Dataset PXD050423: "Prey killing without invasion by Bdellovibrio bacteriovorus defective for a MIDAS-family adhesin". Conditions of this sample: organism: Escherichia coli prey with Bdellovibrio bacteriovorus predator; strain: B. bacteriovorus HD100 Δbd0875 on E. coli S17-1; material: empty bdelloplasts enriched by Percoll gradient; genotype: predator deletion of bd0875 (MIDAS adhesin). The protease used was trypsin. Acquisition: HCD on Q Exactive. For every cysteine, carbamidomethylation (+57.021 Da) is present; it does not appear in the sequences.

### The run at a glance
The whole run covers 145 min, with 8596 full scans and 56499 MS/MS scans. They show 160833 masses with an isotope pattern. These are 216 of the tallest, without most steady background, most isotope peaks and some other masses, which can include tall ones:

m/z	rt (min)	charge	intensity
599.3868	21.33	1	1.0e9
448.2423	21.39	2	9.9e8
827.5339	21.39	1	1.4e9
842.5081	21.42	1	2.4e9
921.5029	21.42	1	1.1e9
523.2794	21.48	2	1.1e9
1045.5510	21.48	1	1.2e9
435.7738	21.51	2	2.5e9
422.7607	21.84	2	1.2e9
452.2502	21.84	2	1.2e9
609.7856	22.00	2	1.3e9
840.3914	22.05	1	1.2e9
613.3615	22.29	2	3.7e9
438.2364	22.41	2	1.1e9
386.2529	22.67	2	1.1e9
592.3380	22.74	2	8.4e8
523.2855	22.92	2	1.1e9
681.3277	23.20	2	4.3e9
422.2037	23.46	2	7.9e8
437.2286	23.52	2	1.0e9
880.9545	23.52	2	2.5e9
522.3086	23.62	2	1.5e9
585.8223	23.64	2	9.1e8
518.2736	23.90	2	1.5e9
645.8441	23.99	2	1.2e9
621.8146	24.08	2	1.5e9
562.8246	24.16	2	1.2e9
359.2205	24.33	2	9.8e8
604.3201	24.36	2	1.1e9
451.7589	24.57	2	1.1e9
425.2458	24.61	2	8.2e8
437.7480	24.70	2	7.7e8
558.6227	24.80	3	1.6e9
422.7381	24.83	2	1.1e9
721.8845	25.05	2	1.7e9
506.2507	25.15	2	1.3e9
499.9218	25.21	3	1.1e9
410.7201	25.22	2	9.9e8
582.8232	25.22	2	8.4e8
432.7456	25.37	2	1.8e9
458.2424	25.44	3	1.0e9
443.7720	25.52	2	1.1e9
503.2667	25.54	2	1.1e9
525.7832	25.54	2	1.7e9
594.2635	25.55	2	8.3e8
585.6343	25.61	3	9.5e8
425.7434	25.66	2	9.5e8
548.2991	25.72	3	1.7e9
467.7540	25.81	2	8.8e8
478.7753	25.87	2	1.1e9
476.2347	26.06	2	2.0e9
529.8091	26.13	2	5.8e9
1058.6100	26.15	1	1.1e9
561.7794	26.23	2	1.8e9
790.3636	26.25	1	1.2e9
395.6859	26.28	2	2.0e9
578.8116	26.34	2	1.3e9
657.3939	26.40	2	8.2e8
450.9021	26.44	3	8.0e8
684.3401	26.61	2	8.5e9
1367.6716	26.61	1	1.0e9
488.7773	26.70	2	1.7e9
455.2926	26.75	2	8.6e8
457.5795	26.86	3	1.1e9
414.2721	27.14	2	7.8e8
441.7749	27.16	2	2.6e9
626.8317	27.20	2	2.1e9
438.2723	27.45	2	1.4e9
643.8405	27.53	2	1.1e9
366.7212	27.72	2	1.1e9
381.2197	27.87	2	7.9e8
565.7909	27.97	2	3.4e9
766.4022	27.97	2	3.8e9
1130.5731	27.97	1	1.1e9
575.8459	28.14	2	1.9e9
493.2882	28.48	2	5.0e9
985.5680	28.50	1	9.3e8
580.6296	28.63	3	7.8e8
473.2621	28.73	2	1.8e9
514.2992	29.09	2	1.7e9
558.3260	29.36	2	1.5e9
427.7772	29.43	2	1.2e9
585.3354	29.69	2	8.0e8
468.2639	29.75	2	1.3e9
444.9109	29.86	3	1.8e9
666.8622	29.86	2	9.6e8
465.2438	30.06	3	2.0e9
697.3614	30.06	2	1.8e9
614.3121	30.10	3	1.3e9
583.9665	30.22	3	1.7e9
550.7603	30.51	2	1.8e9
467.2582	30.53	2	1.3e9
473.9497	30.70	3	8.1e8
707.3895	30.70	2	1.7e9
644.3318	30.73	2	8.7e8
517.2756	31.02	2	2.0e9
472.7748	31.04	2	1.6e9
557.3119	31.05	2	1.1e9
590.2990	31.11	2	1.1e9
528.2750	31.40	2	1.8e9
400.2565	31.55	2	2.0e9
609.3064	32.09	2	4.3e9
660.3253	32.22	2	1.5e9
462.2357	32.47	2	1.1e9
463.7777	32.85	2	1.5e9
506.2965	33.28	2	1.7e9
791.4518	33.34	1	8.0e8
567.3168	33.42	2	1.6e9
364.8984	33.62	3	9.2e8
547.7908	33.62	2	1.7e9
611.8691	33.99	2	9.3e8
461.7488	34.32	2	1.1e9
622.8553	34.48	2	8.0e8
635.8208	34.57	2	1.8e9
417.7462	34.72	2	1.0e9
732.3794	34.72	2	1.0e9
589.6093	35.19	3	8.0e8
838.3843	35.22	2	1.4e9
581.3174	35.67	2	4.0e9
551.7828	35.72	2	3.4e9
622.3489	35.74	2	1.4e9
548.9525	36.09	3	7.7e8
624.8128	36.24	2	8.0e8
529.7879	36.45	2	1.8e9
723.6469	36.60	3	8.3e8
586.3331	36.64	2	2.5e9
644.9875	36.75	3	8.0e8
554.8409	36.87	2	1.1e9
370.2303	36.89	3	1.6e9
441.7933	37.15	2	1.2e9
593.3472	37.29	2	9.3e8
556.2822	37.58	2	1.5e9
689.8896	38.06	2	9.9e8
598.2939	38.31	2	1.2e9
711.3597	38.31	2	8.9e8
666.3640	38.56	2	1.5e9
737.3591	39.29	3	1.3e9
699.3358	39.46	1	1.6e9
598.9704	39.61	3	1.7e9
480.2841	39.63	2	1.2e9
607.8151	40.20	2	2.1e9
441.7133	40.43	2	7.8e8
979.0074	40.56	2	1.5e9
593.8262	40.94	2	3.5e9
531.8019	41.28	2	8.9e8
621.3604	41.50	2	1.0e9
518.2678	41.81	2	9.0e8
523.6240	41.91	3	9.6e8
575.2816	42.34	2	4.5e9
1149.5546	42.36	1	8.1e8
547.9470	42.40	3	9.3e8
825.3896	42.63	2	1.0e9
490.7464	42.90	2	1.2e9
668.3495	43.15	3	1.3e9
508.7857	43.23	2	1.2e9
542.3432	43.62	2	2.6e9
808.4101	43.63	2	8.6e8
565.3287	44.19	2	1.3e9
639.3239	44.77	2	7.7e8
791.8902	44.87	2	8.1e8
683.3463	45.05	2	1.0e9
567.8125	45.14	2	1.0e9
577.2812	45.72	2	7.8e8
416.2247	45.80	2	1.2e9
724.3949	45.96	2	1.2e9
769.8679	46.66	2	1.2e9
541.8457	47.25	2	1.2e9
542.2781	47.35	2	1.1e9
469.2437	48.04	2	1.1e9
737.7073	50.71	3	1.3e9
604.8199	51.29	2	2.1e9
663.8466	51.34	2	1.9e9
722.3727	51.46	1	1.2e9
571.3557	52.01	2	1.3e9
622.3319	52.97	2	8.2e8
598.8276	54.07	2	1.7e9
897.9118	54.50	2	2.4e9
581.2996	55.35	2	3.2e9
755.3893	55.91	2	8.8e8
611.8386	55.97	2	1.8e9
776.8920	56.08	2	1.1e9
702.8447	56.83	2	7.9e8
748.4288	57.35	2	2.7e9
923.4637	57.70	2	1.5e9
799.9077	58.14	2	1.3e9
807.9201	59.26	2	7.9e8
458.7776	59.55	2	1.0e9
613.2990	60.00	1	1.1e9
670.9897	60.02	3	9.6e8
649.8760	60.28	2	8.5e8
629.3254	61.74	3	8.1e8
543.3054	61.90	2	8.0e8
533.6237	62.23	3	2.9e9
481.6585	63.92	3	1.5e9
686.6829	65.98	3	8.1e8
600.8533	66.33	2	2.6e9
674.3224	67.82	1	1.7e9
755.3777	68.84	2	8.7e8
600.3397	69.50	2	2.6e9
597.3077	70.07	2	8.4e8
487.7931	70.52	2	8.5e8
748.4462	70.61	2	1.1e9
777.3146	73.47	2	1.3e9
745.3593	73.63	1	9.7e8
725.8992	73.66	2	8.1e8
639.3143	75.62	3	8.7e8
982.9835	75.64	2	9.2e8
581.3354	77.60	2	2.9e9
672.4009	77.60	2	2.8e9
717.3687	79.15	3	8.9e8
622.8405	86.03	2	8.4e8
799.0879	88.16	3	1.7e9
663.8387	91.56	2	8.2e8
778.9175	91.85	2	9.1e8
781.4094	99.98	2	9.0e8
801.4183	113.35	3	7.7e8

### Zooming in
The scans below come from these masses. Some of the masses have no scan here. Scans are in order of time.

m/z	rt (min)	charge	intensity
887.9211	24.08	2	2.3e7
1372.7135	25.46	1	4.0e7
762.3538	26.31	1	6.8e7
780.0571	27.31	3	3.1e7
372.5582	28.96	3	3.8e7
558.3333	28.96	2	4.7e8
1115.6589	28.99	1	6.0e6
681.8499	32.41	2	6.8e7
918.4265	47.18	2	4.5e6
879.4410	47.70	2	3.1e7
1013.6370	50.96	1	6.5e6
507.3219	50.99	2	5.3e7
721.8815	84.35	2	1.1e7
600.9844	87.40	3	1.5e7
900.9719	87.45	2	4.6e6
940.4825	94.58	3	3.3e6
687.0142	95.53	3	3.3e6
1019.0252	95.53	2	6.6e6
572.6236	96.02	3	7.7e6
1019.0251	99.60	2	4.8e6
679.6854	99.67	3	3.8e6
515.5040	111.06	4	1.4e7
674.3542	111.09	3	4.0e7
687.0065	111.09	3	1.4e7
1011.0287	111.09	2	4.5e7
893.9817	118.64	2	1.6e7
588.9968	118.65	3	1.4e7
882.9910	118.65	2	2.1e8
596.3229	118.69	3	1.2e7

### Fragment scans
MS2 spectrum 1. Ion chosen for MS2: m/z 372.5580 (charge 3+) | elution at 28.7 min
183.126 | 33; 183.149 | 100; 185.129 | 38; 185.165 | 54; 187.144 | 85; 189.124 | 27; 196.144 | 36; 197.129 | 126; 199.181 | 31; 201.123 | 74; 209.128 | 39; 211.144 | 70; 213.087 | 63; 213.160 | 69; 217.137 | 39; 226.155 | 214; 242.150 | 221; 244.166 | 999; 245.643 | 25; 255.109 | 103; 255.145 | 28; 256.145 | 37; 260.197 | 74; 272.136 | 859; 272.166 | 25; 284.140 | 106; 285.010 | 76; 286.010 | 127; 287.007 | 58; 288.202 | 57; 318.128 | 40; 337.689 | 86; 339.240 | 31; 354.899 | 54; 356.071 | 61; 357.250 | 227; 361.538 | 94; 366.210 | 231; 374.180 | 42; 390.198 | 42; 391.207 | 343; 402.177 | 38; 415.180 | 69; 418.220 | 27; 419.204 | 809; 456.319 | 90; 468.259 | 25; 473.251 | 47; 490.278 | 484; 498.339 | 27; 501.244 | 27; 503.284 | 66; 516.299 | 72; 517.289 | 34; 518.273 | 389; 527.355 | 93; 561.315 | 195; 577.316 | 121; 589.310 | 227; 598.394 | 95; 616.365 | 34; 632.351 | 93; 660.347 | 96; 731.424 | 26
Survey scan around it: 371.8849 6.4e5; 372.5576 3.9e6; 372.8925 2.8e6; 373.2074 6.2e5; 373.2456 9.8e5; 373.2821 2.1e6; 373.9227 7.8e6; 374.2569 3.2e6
Call: RDFVAAVLPK
Estimated confidence: 0.99
Other candidates: none close
Annotated peaks:
244.166: y2
357.250: y3
456.319: y4
527.355: y5
598.394: y6
272.136: b2
419.204: b3
518.273: b4
589.310: b5
660.347: b6
226.155: y2-H2O
339.240: y3-H2O
255.109: b2-NH3
402.177: b3-NH3
501.244: b4-NH3
391.207: a3
490.278: a4
561.315: a5
632.351: a6
183.149: internal-LP-CO
185.165: internal-VL-CO
211.144: internal-LP
213.160: internal-VL
242.150: internal-VAA

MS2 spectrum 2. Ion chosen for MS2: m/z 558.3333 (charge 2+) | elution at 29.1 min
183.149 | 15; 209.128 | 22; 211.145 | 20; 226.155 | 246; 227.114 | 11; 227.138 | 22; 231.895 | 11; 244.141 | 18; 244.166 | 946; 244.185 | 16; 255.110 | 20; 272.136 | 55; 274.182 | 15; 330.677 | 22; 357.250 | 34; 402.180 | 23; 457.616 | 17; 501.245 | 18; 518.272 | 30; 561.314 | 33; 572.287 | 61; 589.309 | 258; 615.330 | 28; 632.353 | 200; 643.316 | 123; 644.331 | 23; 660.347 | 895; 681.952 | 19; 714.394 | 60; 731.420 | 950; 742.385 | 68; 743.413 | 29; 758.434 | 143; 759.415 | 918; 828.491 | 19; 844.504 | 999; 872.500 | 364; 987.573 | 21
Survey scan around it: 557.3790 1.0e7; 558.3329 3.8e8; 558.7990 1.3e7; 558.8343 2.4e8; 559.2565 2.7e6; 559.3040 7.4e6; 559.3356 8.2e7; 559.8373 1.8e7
The same neutral mass as scan 1, in a different charge state and at about the same time. Shared peaks include scan 1's b2, b4, b5, b6, y2 and y3.
Call: RDFVAAVLPK
Estimated confidence: 0.99
Other candidates: none close
Annotated peaks:
244.166: y2
357.250: y3
272.136: b2
518.272: b4
589.309: b5
660.347: b6
330.677: b6++
759.415: b7
872.500: b8
226.155: y2-H2O
227.138: y2-NH3
255.110: b2-NH3
402.180: b3-NH3
501.245: b4-NH3
572.287: b5-NH3
643.316: b6-NH3
742.385: b7-NH3
244.141: a2
561.314: a5
632.353: a6
731.420: a7
844.504: a8
183.149: internal-LP-CO
211.145: internal-LP

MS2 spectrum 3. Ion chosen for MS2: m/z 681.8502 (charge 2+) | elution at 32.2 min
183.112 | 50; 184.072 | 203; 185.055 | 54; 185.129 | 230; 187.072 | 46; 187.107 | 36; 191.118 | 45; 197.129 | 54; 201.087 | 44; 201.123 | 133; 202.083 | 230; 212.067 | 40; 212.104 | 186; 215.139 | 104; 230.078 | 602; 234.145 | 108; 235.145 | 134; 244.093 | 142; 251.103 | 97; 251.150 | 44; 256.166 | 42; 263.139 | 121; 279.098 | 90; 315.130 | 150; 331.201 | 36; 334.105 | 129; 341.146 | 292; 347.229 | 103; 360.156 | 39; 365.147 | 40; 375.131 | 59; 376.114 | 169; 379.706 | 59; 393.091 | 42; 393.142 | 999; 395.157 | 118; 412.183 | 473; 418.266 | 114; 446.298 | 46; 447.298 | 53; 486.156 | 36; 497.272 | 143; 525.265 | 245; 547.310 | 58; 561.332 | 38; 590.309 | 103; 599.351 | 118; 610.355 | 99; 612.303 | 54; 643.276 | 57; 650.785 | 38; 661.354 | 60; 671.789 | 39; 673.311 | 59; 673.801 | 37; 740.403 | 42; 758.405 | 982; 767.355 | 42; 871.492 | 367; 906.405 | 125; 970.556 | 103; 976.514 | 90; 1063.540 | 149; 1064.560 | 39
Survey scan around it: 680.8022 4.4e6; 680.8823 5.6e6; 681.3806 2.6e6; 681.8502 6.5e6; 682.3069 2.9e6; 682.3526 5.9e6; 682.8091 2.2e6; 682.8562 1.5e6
Call: NDYVLPNEALSK
Estimated confidence: 0.99
Other candidates: none close
Annotated peaks:
234.145: y2
347.229: y3
418.266: y4
547.310: y5
661.354: y6
758.405: y7
379.706: y7++
871.492: y8
970.556: y9
230.078: b2
393.142: b3
212.067: b2-H2O
375.131: b3-H2O
376.114: b3-NH3
202.083: a2
365.147: a3
183.112: internal-LS-H2O
185.129: internal-AL
201.087: internal-EA
201.123: internal-LS
212.104: internal-PN
235.145: internal-YV-CO
244.093: internal-NE
251.103: internal-DY-CO
263.139: internal-YV
279.098: internal-DY
315.130: internal-NEA
341.146: internal-PNE
412.183: internal-PNEA
525.265: internal-PNEAL
612.303: internal-PNEALS

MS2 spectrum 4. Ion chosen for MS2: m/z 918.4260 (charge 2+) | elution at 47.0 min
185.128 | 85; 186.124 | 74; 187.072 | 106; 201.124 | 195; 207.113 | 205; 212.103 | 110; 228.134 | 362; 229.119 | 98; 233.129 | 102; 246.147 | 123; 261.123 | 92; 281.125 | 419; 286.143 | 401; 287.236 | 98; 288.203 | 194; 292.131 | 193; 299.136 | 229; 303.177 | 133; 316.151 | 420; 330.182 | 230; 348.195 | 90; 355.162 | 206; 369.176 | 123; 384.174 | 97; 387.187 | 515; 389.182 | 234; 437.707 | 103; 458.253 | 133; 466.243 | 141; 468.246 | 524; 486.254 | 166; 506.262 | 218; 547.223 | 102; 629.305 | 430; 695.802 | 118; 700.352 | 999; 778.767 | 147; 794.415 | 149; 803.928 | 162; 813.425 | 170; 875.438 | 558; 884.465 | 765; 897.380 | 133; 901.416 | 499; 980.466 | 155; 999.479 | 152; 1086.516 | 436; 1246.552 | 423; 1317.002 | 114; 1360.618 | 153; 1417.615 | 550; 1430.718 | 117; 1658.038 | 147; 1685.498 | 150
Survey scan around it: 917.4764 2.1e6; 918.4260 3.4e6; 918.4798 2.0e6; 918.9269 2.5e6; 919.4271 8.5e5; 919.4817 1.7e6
Call: LSFAGNCSDAIAYYQR
Estimated confidence: 0.99
Other candidates: none close
Annotated peaks:
303.177: y2
466.243: y3
629.305: y4
813.425: y6
884.465: y7
999.479: y8
1086.516: y9
1246.552: y10
1417.615: y12
201.124: b2
348.195: b3
330.182: b3-H2O
387.187: internal-SDAI

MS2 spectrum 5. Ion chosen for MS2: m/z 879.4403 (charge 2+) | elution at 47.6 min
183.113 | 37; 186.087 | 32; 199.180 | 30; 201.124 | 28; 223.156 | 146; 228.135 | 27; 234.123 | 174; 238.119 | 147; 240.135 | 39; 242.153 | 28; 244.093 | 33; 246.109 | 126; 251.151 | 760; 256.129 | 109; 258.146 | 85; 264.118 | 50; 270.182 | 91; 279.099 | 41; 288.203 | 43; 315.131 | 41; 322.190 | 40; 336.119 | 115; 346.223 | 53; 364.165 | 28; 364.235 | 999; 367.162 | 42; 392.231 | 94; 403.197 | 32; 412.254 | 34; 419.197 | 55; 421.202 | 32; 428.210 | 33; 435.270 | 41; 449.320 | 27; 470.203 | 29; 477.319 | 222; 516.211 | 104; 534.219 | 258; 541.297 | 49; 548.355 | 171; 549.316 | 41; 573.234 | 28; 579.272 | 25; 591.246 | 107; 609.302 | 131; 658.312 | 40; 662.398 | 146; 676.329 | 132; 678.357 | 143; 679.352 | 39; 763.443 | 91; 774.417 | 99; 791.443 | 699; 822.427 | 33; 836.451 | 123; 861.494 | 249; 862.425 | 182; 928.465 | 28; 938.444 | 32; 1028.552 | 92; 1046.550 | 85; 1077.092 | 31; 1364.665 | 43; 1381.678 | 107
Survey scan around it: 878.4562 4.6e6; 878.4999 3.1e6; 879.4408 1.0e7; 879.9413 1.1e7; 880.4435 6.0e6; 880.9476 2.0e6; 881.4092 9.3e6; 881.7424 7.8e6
Call: LHLIANEPGTYDGISAS
Estimated confidence: 0.99
Other candidates: none close
Annotated peaks:
264.118: y3
251.151: b2
364.235: b3
477.319: b4
548.355: b5
662.398: b6
791.443: b7
1046.550: b10
1381.678: b13
246.109: y3-H2O
346.223: b3-H2O
774.417: b7-NH3
1028.552: b10-H2O
1364.665: b13-NH3
223.156: a2
449.320: a4
763.443: a7
183.113: internal-IS-H2O
186.087: internal-AN
201.124: internal-IS
238.119: internal-PGT-H2O
240.135: internal-GIS-H2O
244.093: internal-NE
256.129: internal-PGT
258.146: internal-GIS
279.099: internal-YD
315.131: internal-ANE
336.119: internal-YDG
412.254: internal-LIAN
435.270: internal-HLIA
534.219: internal-PGTYD

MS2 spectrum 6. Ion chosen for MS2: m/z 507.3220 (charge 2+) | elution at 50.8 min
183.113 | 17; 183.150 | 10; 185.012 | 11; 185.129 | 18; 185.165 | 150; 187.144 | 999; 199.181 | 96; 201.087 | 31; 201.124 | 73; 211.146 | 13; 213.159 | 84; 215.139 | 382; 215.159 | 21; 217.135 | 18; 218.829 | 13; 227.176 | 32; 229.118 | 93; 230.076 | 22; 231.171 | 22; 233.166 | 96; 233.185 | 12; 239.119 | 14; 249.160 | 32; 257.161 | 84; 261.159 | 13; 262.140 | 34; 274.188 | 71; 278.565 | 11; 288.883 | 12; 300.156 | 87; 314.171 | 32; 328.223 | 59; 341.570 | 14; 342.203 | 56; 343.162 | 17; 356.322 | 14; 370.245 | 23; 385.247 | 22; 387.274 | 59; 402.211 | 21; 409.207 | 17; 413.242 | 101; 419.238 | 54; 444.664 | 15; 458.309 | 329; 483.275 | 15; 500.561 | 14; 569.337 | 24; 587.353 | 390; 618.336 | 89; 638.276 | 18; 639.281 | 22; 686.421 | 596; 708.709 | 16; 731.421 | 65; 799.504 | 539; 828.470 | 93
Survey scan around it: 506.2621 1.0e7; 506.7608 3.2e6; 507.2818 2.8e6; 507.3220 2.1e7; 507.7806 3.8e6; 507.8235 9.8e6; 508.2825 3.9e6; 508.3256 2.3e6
Call: TLIVEAIVR
Estimated confidence: 0.99
Other candidates: none close
Annotated peaks:
274.188: y2
387.274: y3
458.309: y4
587.353: y5
686.421: y6
799.504: y7
215.139: b2
328.223: b3
257.161: y2-NH3
370.245: y3-NH3
569.337: y5-H2O
187.144: a2
185.129: internal-AI
185.165: internal-IV-CO
199.181: internal-LI-CO
201.087: internal-EA
201.124: internal-VE-CO
213.159: internal-IV
227.176: internal-LI
229.118: internal-VE
300.156: internal-VEA
314.171: internal-EAI
342.203: internal-IVE
413.242: internal-IVEA

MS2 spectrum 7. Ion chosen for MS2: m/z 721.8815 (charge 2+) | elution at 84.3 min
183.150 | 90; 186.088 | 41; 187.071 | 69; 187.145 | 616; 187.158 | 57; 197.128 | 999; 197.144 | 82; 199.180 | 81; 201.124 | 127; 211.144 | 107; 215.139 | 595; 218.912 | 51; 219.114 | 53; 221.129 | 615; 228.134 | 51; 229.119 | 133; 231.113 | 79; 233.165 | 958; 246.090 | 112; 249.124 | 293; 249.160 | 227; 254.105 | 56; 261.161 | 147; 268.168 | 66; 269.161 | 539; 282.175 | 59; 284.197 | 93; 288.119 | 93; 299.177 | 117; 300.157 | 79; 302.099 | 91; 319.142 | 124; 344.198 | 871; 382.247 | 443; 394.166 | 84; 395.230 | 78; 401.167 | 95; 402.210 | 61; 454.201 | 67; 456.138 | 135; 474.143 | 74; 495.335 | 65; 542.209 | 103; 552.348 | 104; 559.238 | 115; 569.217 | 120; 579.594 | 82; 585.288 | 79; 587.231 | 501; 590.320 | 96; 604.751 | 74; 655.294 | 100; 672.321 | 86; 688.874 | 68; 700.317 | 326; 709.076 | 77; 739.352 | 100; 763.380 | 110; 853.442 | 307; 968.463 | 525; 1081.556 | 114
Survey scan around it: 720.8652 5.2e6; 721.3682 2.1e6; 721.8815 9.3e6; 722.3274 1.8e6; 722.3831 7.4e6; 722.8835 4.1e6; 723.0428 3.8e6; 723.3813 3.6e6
Call: ITFIDGDEGILLH
Estimated confidence: 0.99
Other candidates: none close
Annotated peaks:
269.161: y2
382.247: y3
495.335: y4
552.348: y5
853.442: y8
968.463: y9
1081.556: y10
215.139: b2
590.320: b5
197.128: b2-H2O
344.198: b3-H2O
187.145: a2
187.071: internal-EG
201.124: internal-ID-CO
221.129: internal-TF-CO
229.119: internal-ID
231.113: internal-TF-H2O
233.165: internal-FI-CO
249.124: internal-TF
261.161: internal-FI
284.197: internal-GIL
300.157: internal-EGI
302.099: internal-GDE
401.167: internal-IDGD

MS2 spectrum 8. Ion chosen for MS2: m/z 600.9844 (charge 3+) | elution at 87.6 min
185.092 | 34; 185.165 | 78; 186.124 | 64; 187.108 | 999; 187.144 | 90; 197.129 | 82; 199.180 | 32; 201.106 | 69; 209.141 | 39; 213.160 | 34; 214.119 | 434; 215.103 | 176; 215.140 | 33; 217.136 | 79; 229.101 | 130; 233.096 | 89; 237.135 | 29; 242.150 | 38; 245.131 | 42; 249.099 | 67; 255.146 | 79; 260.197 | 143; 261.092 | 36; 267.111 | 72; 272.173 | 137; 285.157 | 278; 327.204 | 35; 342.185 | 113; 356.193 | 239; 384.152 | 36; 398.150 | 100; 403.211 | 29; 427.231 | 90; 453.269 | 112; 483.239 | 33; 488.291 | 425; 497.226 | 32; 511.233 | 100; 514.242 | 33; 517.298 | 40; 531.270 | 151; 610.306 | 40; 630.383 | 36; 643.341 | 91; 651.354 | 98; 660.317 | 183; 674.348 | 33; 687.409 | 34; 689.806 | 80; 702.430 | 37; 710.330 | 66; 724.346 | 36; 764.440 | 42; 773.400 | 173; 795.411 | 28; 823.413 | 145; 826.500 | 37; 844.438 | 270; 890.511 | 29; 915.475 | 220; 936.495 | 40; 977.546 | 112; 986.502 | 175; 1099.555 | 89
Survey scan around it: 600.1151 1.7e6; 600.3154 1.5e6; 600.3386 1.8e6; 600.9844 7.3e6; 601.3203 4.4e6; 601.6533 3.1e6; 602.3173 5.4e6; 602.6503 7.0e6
Call: DVLMEHVNVLYPMLK
Estimated confidence: 0.90
Other candidates: none close
Annotated peaks:
260.197: y2
488.291: y4
651.354: y5
764.440: y6
977.546: y8
215.103: b2
187.108: a2
327.204: internal-NVL
342.185: internal-PML
398.150: internal-MEH
511.233: internal-LMEH

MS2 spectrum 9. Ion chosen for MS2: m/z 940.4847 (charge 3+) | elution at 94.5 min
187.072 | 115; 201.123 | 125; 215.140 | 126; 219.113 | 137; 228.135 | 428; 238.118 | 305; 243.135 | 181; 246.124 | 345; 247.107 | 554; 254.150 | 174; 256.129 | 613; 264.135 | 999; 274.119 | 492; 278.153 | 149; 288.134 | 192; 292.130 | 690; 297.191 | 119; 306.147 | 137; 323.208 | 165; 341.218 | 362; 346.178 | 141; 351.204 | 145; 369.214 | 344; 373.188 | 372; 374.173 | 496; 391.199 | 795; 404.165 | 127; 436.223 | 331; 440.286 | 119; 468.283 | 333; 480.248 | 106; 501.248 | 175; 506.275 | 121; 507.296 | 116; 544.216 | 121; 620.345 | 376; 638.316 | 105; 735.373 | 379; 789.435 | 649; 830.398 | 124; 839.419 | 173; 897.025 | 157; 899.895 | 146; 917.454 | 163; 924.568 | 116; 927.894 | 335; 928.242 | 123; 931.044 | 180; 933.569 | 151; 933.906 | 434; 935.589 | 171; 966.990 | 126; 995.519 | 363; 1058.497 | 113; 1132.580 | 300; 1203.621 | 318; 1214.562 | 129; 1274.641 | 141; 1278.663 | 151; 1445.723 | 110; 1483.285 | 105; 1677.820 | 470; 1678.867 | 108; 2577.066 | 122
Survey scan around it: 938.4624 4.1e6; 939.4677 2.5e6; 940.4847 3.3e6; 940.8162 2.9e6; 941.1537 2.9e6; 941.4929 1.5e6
Call: QYVQPGTIVGVGTGSTAAHFIDALGTMK
Estimated confidence: 0.90
Other candidates: none close
Annotated peaks:
278.153: y2
436.223: y4
620.345: y6
735.373: y7
995.519: y9
1132.580: y10
1203.621: y11
1274.641: y12
1677.820: y17
839.419: y17++
917.454: y19++
966.990: y20++
292.130: b2
391.199: b3
1445.723: y14-NH3
830.398: y17-H2O++
274.119: b2-H2O
373.188: b3-H2O
374.173: b3-NH3
501.248: b4-H2O
264.135: a2
187.072: internal-DA
215.140: internal-TI
228.135: internal-VQ
238.118: internal-PGT-H2O
256.129: internal-PGT
369.214: internal-PGTI
468.283: internal-PGTIV

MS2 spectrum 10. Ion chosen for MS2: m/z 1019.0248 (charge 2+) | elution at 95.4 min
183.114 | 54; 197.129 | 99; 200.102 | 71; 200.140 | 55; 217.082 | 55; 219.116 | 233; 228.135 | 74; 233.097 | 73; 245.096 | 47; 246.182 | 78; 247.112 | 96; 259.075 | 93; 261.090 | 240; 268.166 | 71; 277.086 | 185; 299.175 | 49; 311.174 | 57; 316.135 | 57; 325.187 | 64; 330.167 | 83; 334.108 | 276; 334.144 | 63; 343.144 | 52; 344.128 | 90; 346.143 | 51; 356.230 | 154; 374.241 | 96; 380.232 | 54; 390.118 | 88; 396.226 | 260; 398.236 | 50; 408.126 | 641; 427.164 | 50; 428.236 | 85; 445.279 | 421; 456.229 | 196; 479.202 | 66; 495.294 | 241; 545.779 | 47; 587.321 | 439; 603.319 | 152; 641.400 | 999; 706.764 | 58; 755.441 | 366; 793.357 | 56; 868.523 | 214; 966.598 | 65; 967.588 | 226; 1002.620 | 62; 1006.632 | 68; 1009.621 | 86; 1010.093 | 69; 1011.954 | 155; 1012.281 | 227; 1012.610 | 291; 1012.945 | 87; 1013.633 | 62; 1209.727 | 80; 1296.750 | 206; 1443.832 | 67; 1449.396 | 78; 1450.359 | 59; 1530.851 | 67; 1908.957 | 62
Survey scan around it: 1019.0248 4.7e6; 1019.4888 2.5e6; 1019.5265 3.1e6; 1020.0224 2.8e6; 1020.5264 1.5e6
Call: M(ox)EMVSFSELVLNPVAQVK
Estimated confidence: 0.80
Other candidates: MEM(ox)VSFSELVLNPVAQVK, probability 0.20
The fragments leave the site open.
Annotated peaks, assuming the first:
246.182: y2
374.241: y3
445.279: y4
641.400: y6
755.441: y7
868.523: y8
967.588: y9
1209.727: y11
1296.750: y12
1443.832: y13
1530.851: y14
277.086: b2
408.126: b3
356.230: y3-H2O
259.075: b2-H2O
344.128: b3-CH4SO
390.118: b3-H2O
197.129: internal-PV
200.102: internal-AQ
200.140: internal-LN-CO
217.082: internal-SE
228.135: internal-LN
233.097: internal-EM-CO
261.090: internal-EM
268.166: internal-PVA
299.175: internal-VAQ
311.174: internal-NPV
325.187: internal-LNP
330.167: internal-SEL
396.226: internal-PVAQ
495.294: internal-PVAQV

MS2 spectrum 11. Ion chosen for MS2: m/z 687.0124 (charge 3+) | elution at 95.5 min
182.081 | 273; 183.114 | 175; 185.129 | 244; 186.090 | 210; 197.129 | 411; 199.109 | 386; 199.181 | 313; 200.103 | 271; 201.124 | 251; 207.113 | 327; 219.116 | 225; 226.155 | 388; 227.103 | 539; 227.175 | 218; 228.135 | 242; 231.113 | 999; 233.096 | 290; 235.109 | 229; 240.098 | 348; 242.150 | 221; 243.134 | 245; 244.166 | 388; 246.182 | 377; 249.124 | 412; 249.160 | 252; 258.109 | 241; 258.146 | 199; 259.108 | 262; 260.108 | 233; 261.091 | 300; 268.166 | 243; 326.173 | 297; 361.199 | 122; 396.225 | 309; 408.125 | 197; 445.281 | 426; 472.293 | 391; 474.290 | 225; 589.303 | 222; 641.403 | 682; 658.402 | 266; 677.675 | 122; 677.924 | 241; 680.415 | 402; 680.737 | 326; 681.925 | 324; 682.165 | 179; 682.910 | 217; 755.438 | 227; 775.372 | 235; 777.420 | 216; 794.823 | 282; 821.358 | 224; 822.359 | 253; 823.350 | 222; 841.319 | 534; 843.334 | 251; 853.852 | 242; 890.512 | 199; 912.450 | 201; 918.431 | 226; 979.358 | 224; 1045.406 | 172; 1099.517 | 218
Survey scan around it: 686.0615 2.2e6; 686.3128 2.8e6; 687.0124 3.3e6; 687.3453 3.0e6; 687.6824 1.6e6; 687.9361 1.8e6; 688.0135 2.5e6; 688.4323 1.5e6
Call: MEM(ox)VSFSELVLNPVAQVK, carrying a sodium ion in place of a proton (+21.982 Da) at an undetermined site
Estimated confidence: 0.40
Other candidates: none close
Annotated peaks:
246.182: y2
445.281: y4
641.403: y6
755.438: y7
261.091: b2
408.125: b3
979.358: b8
233.096: a2

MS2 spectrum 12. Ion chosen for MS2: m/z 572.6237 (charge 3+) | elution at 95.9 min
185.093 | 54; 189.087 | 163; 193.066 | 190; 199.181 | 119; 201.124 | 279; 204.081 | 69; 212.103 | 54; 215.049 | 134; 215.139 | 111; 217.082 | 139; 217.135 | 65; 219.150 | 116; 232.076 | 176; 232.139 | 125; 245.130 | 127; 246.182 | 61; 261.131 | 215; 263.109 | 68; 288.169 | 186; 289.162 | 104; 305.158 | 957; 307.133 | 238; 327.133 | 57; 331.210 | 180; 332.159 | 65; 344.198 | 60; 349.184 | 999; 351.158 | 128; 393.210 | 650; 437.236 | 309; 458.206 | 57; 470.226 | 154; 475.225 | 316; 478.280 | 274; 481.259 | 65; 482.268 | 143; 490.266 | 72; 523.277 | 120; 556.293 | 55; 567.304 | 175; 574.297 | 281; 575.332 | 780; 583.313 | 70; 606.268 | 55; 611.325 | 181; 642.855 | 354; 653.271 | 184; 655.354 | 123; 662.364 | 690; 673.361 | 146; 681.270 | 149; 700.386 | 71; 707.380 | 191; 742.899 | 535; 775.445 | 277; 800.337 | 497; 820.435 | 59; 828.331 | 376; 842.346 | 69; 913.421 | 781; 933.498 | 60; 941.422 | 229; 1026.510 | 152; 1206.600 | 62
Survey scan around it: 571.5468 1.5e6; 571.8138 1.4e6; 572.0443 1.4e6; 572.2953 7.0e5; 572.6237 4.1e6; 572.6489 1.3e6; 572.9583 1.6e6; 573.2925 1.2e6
Call: ACAEAGVFLISPFVGR, carrying a sodium ion in place of a proton (+21.982 Da) at an undetermined site
Estimated confidence: 0.90
Other candidates: none close
Annotated peaks:
232.139: y2
331.210: y3
478.280: y4
575.332: y5
288.169: y5++
662.364: y6
775.445: y7
707.380: y13++
742.899: y14++
232.076: b2
681.270: b7
828.331: b8
941.422: b9
204.081: a2
653.271: a7
800.337: a8
913.421: a9
332.159: internal-SPF
344.198: internal-PFV

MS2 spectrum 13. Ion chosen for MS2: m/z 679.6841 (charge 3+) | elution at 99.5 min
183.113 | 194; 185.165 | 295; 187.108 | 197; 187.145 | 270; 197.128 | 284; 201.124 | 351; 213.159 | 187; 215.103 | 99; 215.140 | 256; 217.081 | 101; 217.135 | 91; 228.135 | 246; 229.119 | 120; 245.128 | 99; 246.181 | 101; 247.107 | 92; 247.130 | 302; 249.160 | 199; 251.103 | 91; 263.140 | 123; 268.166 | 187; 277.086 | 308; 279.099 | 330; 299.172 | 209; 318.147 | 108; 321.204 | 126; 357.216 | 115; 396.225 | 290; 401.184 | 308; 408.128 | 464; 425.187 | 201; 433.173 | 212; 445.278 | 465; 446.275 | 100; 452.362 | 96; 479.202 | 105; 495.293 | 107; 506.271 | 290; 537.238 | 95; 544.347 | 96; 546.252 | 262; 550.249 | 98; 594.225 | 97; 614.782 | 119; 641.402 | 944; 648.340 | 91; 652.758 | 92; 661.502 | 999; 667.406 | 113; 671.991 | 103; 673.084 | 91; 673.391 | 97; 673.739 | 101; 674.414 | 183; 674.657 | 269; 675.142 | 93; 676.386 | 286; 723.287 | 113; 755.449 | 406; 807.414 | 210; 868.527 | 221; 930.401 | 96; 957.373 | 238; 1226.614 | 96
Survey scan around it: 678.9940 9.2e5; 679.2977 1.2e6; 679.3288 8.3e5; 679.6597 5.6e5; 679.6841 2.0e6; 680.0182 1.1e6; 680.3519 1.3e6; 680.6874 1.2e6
Call: M(ox)EMVSFSELVLNPVAQVK
Estimated confidence: 0.95
Other candidates: none close
Annotated peaks:
246.181: y2
445.278: y4
544.347: y5
641.402: y6
321.204: y6++
755.449: y7
868.527: y8
277.086: b2
408.128: b3
594.225: b5
957.373: b8
357.216: y3-NH3
723.287: b6-H2O
268.166: internal-PVA
299.172: internal-VAQ
318.147: internal-MVS
396.225: internal-PVAQ
495.293: internal-PVAQV

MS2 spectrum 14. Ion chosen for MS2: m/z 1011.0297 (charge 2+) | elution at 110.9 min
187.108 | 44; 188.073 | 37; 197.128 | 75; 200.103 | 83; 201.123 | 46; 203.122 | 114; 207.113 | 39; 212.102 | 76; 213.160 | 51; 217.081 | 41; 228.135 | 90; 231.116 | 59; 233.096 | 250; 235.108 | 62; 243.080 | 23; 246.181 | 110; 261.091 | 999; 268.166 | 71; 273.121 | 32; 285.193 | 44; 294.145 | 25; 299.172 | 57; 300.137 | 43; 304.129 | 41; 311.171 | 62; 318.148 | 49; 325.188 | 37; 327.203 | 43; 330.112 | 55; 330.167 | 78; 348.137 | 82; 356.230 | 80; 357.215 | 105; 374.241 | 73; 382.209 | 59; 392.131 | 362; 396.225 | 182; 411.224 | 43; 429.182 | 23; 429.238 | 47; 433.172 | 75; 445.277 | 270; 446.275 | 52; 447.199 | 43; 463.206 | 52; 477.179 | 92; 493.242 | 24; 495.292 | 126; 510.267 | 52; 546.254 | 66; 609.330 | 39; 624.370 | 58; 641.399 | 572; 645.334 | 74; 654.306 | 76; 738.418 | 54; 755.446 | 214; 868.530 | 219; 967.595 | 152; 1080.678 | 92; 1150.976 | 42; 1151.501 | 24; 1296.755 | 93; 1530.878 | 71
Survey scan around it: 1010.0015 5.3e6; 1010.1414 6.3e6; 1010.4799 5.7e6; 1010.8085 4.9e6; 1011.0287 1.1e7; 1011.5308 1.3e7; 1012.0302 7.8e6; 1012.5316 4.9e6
Against scan 13, this peptide measures about 15.99 Da lighter. Shared peaks include scan 13's y2, y4, y6, y7 and y8.
Call: MEMVSFSELVLNPVAQVK
Estimated confidence: 0.99
Other candidates: none close
Annotated peaks:
246.181: y2
374.241: y3
445.277: y4
641.399: y6
755.446: y7
868.530: y8
967.595: y9
1080.678: y10
1296.755: y12
261.091: b2
392.131: b3
356.230: y3-H2O
357.215: y3-NH3
624.370: y6-NH3
738.418: y7-NH3
243.080: b2-H2O
233.096: a2
187.108: internal-VS
197.128: internal-PV
200.103: internal-AQ
203.122: internal-MV-CO
207.113: internal-SF-CO
212.102: internal-NP
213.160: internal-LV
217.081: internal-SE
228.135: internal-LN
231.116: internal-MV
235.108: internal-SF
268.166: internal-PVA
299.172: internal-VAQ
300.137: internal-MVS-H2O
311.171: internal-NPV
318.148: internal-MVS
325.188: internal-LNP
327.203: internal-VLN
330.167: internal-SEL
382.209: internal-NPVA
396.225: internal-PVAQ
429.238: internal-SELV
495.292: internal-PVAQV

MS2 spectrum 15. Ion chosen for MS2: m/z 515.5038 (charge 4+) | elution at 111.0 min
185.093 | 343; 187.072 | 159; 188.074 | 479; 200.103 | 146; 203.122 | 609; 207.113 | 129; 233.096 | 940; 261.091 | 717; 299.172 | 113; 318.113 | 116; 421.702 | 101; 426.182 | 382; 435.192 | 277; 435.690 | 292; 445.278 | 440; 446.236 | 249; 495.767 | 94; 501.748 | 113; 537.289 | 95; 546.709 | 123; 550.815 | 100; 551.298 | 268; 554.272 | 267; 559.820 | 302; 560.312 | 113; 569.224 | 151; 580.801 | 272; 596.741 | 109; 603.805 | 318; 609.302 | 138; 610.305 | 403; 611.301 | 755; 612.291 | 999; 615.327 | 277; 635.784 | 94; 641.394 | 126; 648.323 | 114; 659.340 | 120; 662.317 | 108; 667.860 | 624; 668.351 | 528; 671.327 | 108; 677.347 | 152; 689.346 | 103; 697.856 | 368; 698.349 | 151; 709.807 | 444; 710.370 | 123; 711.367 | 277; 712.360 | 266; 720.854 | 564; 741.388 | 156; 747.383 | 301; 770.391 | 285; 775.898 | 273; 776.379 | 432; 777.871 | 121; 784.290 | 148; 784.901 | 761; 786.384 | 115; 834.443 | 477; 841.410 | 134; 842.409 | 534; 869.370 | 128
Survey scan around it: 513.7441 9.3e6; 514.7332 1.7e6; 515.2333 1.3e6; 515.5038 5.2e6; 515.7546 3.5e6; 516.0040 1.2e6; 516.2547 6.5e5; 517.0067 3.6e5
Call: MEMVSFSELVLNPVAQVK and a calcium ion in place of two protons (+37.947 Da), position not fixed by the fragments
Estimated confidence: 0.40
Other candidates: none close
Annotated peaks:
445.278: y4
641.394: y6
667.860: y12++
741.388: y13++
784.901: y14++
834.443: y15++
261.091: b2
615.327: y11-H2O++
659.340: y12-NH3++
775.898: y14-H2O++
776.379: y14-NH3++
233.096: a2
299.172: internal-VAQ

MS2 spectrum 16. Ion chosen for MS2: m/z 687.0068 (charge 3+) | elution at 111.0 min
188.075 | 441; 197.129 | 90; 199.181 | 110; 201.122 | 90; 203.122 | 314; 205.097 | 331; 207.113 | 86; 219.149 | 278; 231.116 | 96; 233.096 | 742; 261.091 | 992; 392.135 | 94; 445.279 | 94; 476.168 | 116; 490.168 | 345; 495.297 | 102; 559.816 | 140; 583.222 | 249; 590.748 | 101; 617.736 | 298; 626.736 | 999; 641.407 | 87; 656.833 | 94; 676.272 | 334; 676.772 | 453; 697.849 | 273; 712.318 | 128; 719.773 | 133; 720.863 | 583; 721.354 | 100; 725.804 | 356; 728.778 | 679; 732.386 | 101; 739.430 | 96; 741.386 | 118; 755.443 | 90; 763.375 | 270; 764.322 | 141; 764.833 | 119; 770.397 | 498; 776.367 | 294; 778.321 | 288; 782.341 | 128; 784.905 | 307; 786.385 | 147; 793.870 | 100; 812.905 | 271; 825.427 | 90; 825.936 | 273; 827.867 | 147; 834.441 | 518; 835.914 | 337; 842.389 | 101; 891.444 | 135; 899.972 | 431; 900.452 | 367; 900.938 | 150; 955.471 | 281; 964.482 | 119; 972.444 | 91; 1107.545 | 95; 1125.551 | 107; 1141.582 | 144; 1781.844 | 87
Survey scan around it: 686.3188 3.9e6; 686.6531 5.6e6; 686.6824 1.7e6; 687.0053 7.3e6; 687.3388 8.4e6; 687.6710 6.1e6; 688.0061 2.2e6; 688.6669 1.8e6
Call: MEMVSFSELVLNPVAQVK, carrying a potassium ion in place of a proton (+37.956 Da) at an undetermined site
Estimated confidence: 0.40
Other candidates: none close
Annotated peaks:
445.279: y4
641.407: y6
755.443: y7
741.386: y13++
784.905: y14++
834.441: y15++
899.972: y16++
964.482: y17++
261.091: b2
392.135: b3
732.386: y13-H2O++
825.427: y15-H2O++
825.936: y15-NH3++
891.444: y16-NH3++
955.471: y17-H2O++
233.096: a2
495.297: internal-PVAQV

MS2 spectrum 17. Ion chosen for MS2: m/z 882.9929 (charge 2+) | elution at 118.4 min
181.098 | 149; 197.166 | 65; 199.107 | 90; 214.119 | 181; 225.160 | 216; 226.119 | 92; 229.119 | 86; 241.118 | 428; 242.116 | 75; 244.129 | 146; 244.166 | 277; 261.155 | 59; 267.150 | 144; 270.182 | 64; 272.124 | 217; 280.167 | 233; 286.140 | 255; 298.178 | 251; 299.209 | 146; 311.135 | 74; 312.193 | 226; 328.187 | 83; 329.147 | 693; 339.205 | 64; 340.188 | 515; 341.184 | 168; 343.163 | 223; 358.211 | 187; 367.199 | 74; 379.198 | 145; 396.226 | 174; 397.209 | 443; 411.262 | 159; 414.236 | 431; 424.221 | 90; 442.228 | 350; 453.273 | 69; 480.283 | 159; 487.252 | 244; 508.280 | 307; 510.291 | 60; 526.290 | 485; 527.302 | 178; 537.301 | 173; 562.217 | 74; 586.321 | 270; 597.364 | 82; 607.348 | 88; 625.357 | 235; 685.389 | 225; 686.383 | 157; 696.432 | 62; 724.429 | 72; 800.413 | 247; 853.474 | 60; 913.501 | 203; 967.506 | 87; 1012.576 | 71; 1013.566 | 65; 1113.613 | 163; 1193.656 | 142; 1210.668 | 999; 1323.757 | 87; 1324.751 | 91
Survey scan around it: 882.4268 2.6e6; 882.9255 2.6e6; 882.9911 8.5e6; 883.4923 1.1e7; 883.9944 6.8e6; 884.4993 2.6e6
Call: DGVGLLPTVLDVVENPK
Estimated confidence: 0.99
Other candidates: none close
Annotated peaks:
244.166: y2
358.211: y3
487.252: y4
586.321: y5
685.389: y6
800.413: y7
913.501: y8
1012.576: y9
1113.613: y10
1210.668: y11
1323.757: y12
272.124: b3
329.147: b4
442.228: b5
341.184: y3-NH3
1193.656: y11-NH3
311.135: b4-H2O
424.221: b5-H2O
537.301: b6-H2O
244.129: a3
414.236: a5
181.098: internal-PT-H2O
199.107: internal-PT
214.119: internal-GVG
229.119: internal-LD
270.182: internal-VGL
280.167: internal-PTV-H2O
298.178: internal-PTV
312.193: internal-LPT
328.187: internal-VLD
343.163: internal-VEN
411.262: internal-LPTV
526.290: internal-PTVLD
625.357: internal-PTVLDV
1324.751: y12 13C

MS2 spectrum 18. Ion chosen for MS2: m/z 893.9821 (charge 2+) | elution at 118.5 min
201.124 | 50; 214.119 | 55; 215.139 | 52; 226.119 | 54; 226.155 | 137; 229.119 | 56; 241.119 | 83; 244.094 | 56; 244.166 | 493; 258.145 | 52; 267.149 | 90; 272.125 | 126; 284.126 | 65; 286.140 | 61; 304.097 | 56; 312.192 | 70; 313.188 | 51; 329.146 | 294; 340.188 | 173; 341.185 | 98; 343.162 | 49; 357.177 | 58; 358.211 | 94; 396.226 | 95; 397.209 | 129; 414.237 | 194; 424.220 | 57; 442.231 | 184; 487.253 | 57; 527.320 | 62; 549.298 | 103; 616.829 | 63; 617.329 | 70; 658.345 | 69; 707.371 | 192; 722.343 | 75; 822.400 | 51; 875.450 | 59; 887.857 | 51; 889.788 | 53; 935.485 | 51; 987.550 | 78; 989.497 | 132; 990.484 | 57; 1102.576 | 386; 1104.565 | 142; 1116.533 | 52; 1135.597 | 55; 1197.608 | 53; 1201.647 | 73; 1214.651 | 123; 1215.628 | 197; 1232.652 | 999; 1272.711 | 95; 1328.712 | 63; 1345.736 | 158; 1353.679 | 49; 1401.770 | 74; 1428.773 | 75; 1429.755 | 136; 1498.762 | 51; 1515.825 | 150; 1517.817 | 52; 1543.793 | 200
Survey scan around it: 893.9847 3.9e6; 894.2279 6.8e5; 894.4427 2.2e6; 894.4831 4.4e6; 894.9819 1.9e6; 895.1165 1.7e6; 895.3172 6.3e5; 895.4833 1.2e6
Compared with scan 17, this peptide measures about 21.98 Da heavier. Recurring here: scan 17's b3, b4, b5, y2, y3 and y4. Moved by the same mass: scan 17's y7 to 822.400, y8 to 935.485, y10 to 1135.597, y11 to 1232.652, y12 to 1345.736.
Call: DGVGLLPTVLDVVENPK with a sodium ion in place of a proton (+21.982 Da) (unlocalised)
Estimated confidence: 0.90
Other candidates: none close
Annotated peaks:
244.166: y2
358.211: y3
487.253: y4
822.400: y7
935.485: y8
1135.597: y10
1232.652: y11
616.829: y11++
1345.736: y12
272.125: b3
329.146: b4
442.231: b5
1102.576: b11
1201.647: b12
1429.755: b14
1543.793: b15
226.155: y2-H2O
341.185: y3-NH3
1214.651: y11-H2O
1215.628: y11-NH3
1328.712: y12-NH3
424.220: b5-H2O
414.237: a5
1401.770: a14
201.124: internal-TV
214.119: internal-GVG
229.119: internal-VE
244.094: internal-EN
312.192: internal-LPT
343.162: internal-VEN
617.329: y11++ 13C

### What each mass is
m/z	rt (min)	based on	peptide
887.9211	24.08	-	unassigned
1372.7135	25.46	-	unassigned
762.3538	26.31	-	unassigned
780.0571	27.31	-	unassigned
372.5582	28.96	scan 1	RDFVAAVLPK
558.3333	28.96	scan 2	RDFVAAVLPK
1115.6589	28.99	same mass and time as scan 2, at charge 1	RDFVAAVLPK
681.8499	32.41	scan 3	NDYVLPNEALSK
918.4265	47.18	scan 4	LSFAGNCSDAIAYYQR
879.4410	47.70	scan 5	LHLIANEPGTYDGISAS
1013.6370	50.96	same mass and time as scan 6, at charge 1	TLIVEAIVR
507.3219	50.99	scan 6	TLIVEAIVR
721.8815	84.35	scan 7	ITFIDGDEGILLH
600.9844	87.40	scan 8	DVLMEHVNVLYPMLK
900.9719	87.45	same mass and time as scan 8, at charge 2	DVLMEHVNVLYPMLK
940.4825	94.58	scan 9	QYVQPGTIVGVGTGSTAAHFIDALGTMK
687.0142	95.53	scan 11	MEM(ox)VSFSELVLNPVAQVK and a sodium ion in place of a proton (+21.982 Da), position not fixed by the fragments (only a guess)
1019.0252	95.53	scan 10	M(ox)EMVSFSELVLNPVAQVK (site uncertain)
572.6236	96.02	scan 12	ACAEAGVFLISPFVGR + a sodium ion in place of a proton (+21.982 Da) (site open)
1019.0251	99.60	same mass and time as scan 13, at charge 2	M(ox)EMVSFSELVLNPVAQVK
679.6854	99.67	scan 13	M(ox)EMVSFSELVLNPVAQVK
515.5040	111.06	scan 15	MEMVSFSELVLNPVAQVK with a calcium ion in place of two protons (+37.947 Da); the site is not settled (only a guess)
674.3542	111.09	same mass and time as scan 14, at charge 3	MEMVSFSELVLNPVAQVK
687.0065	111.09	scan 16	MEMVSFSELVLNPVAQVK + a potassium ion in place of a proton (+37.956 Da) (site open) (only a guess)
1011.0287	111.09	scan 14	MEMVSFSELVLNPVAQVK
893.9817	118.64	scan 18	DGVGLLPTVLDVVENPK with a sodium ion in place of a proton (+21.982 Da); the site is not settled
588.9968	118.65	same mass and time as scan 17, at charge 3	DGVGLLPTVLDVVENPK
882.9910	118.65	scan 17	DGVGLLPTVLDVVENPK
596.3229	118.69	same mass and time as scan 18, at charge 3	DGVGLLPTVLDVVENPK and a sodium ion in place of a proton (+21.982 Da), position not fixed by the fragments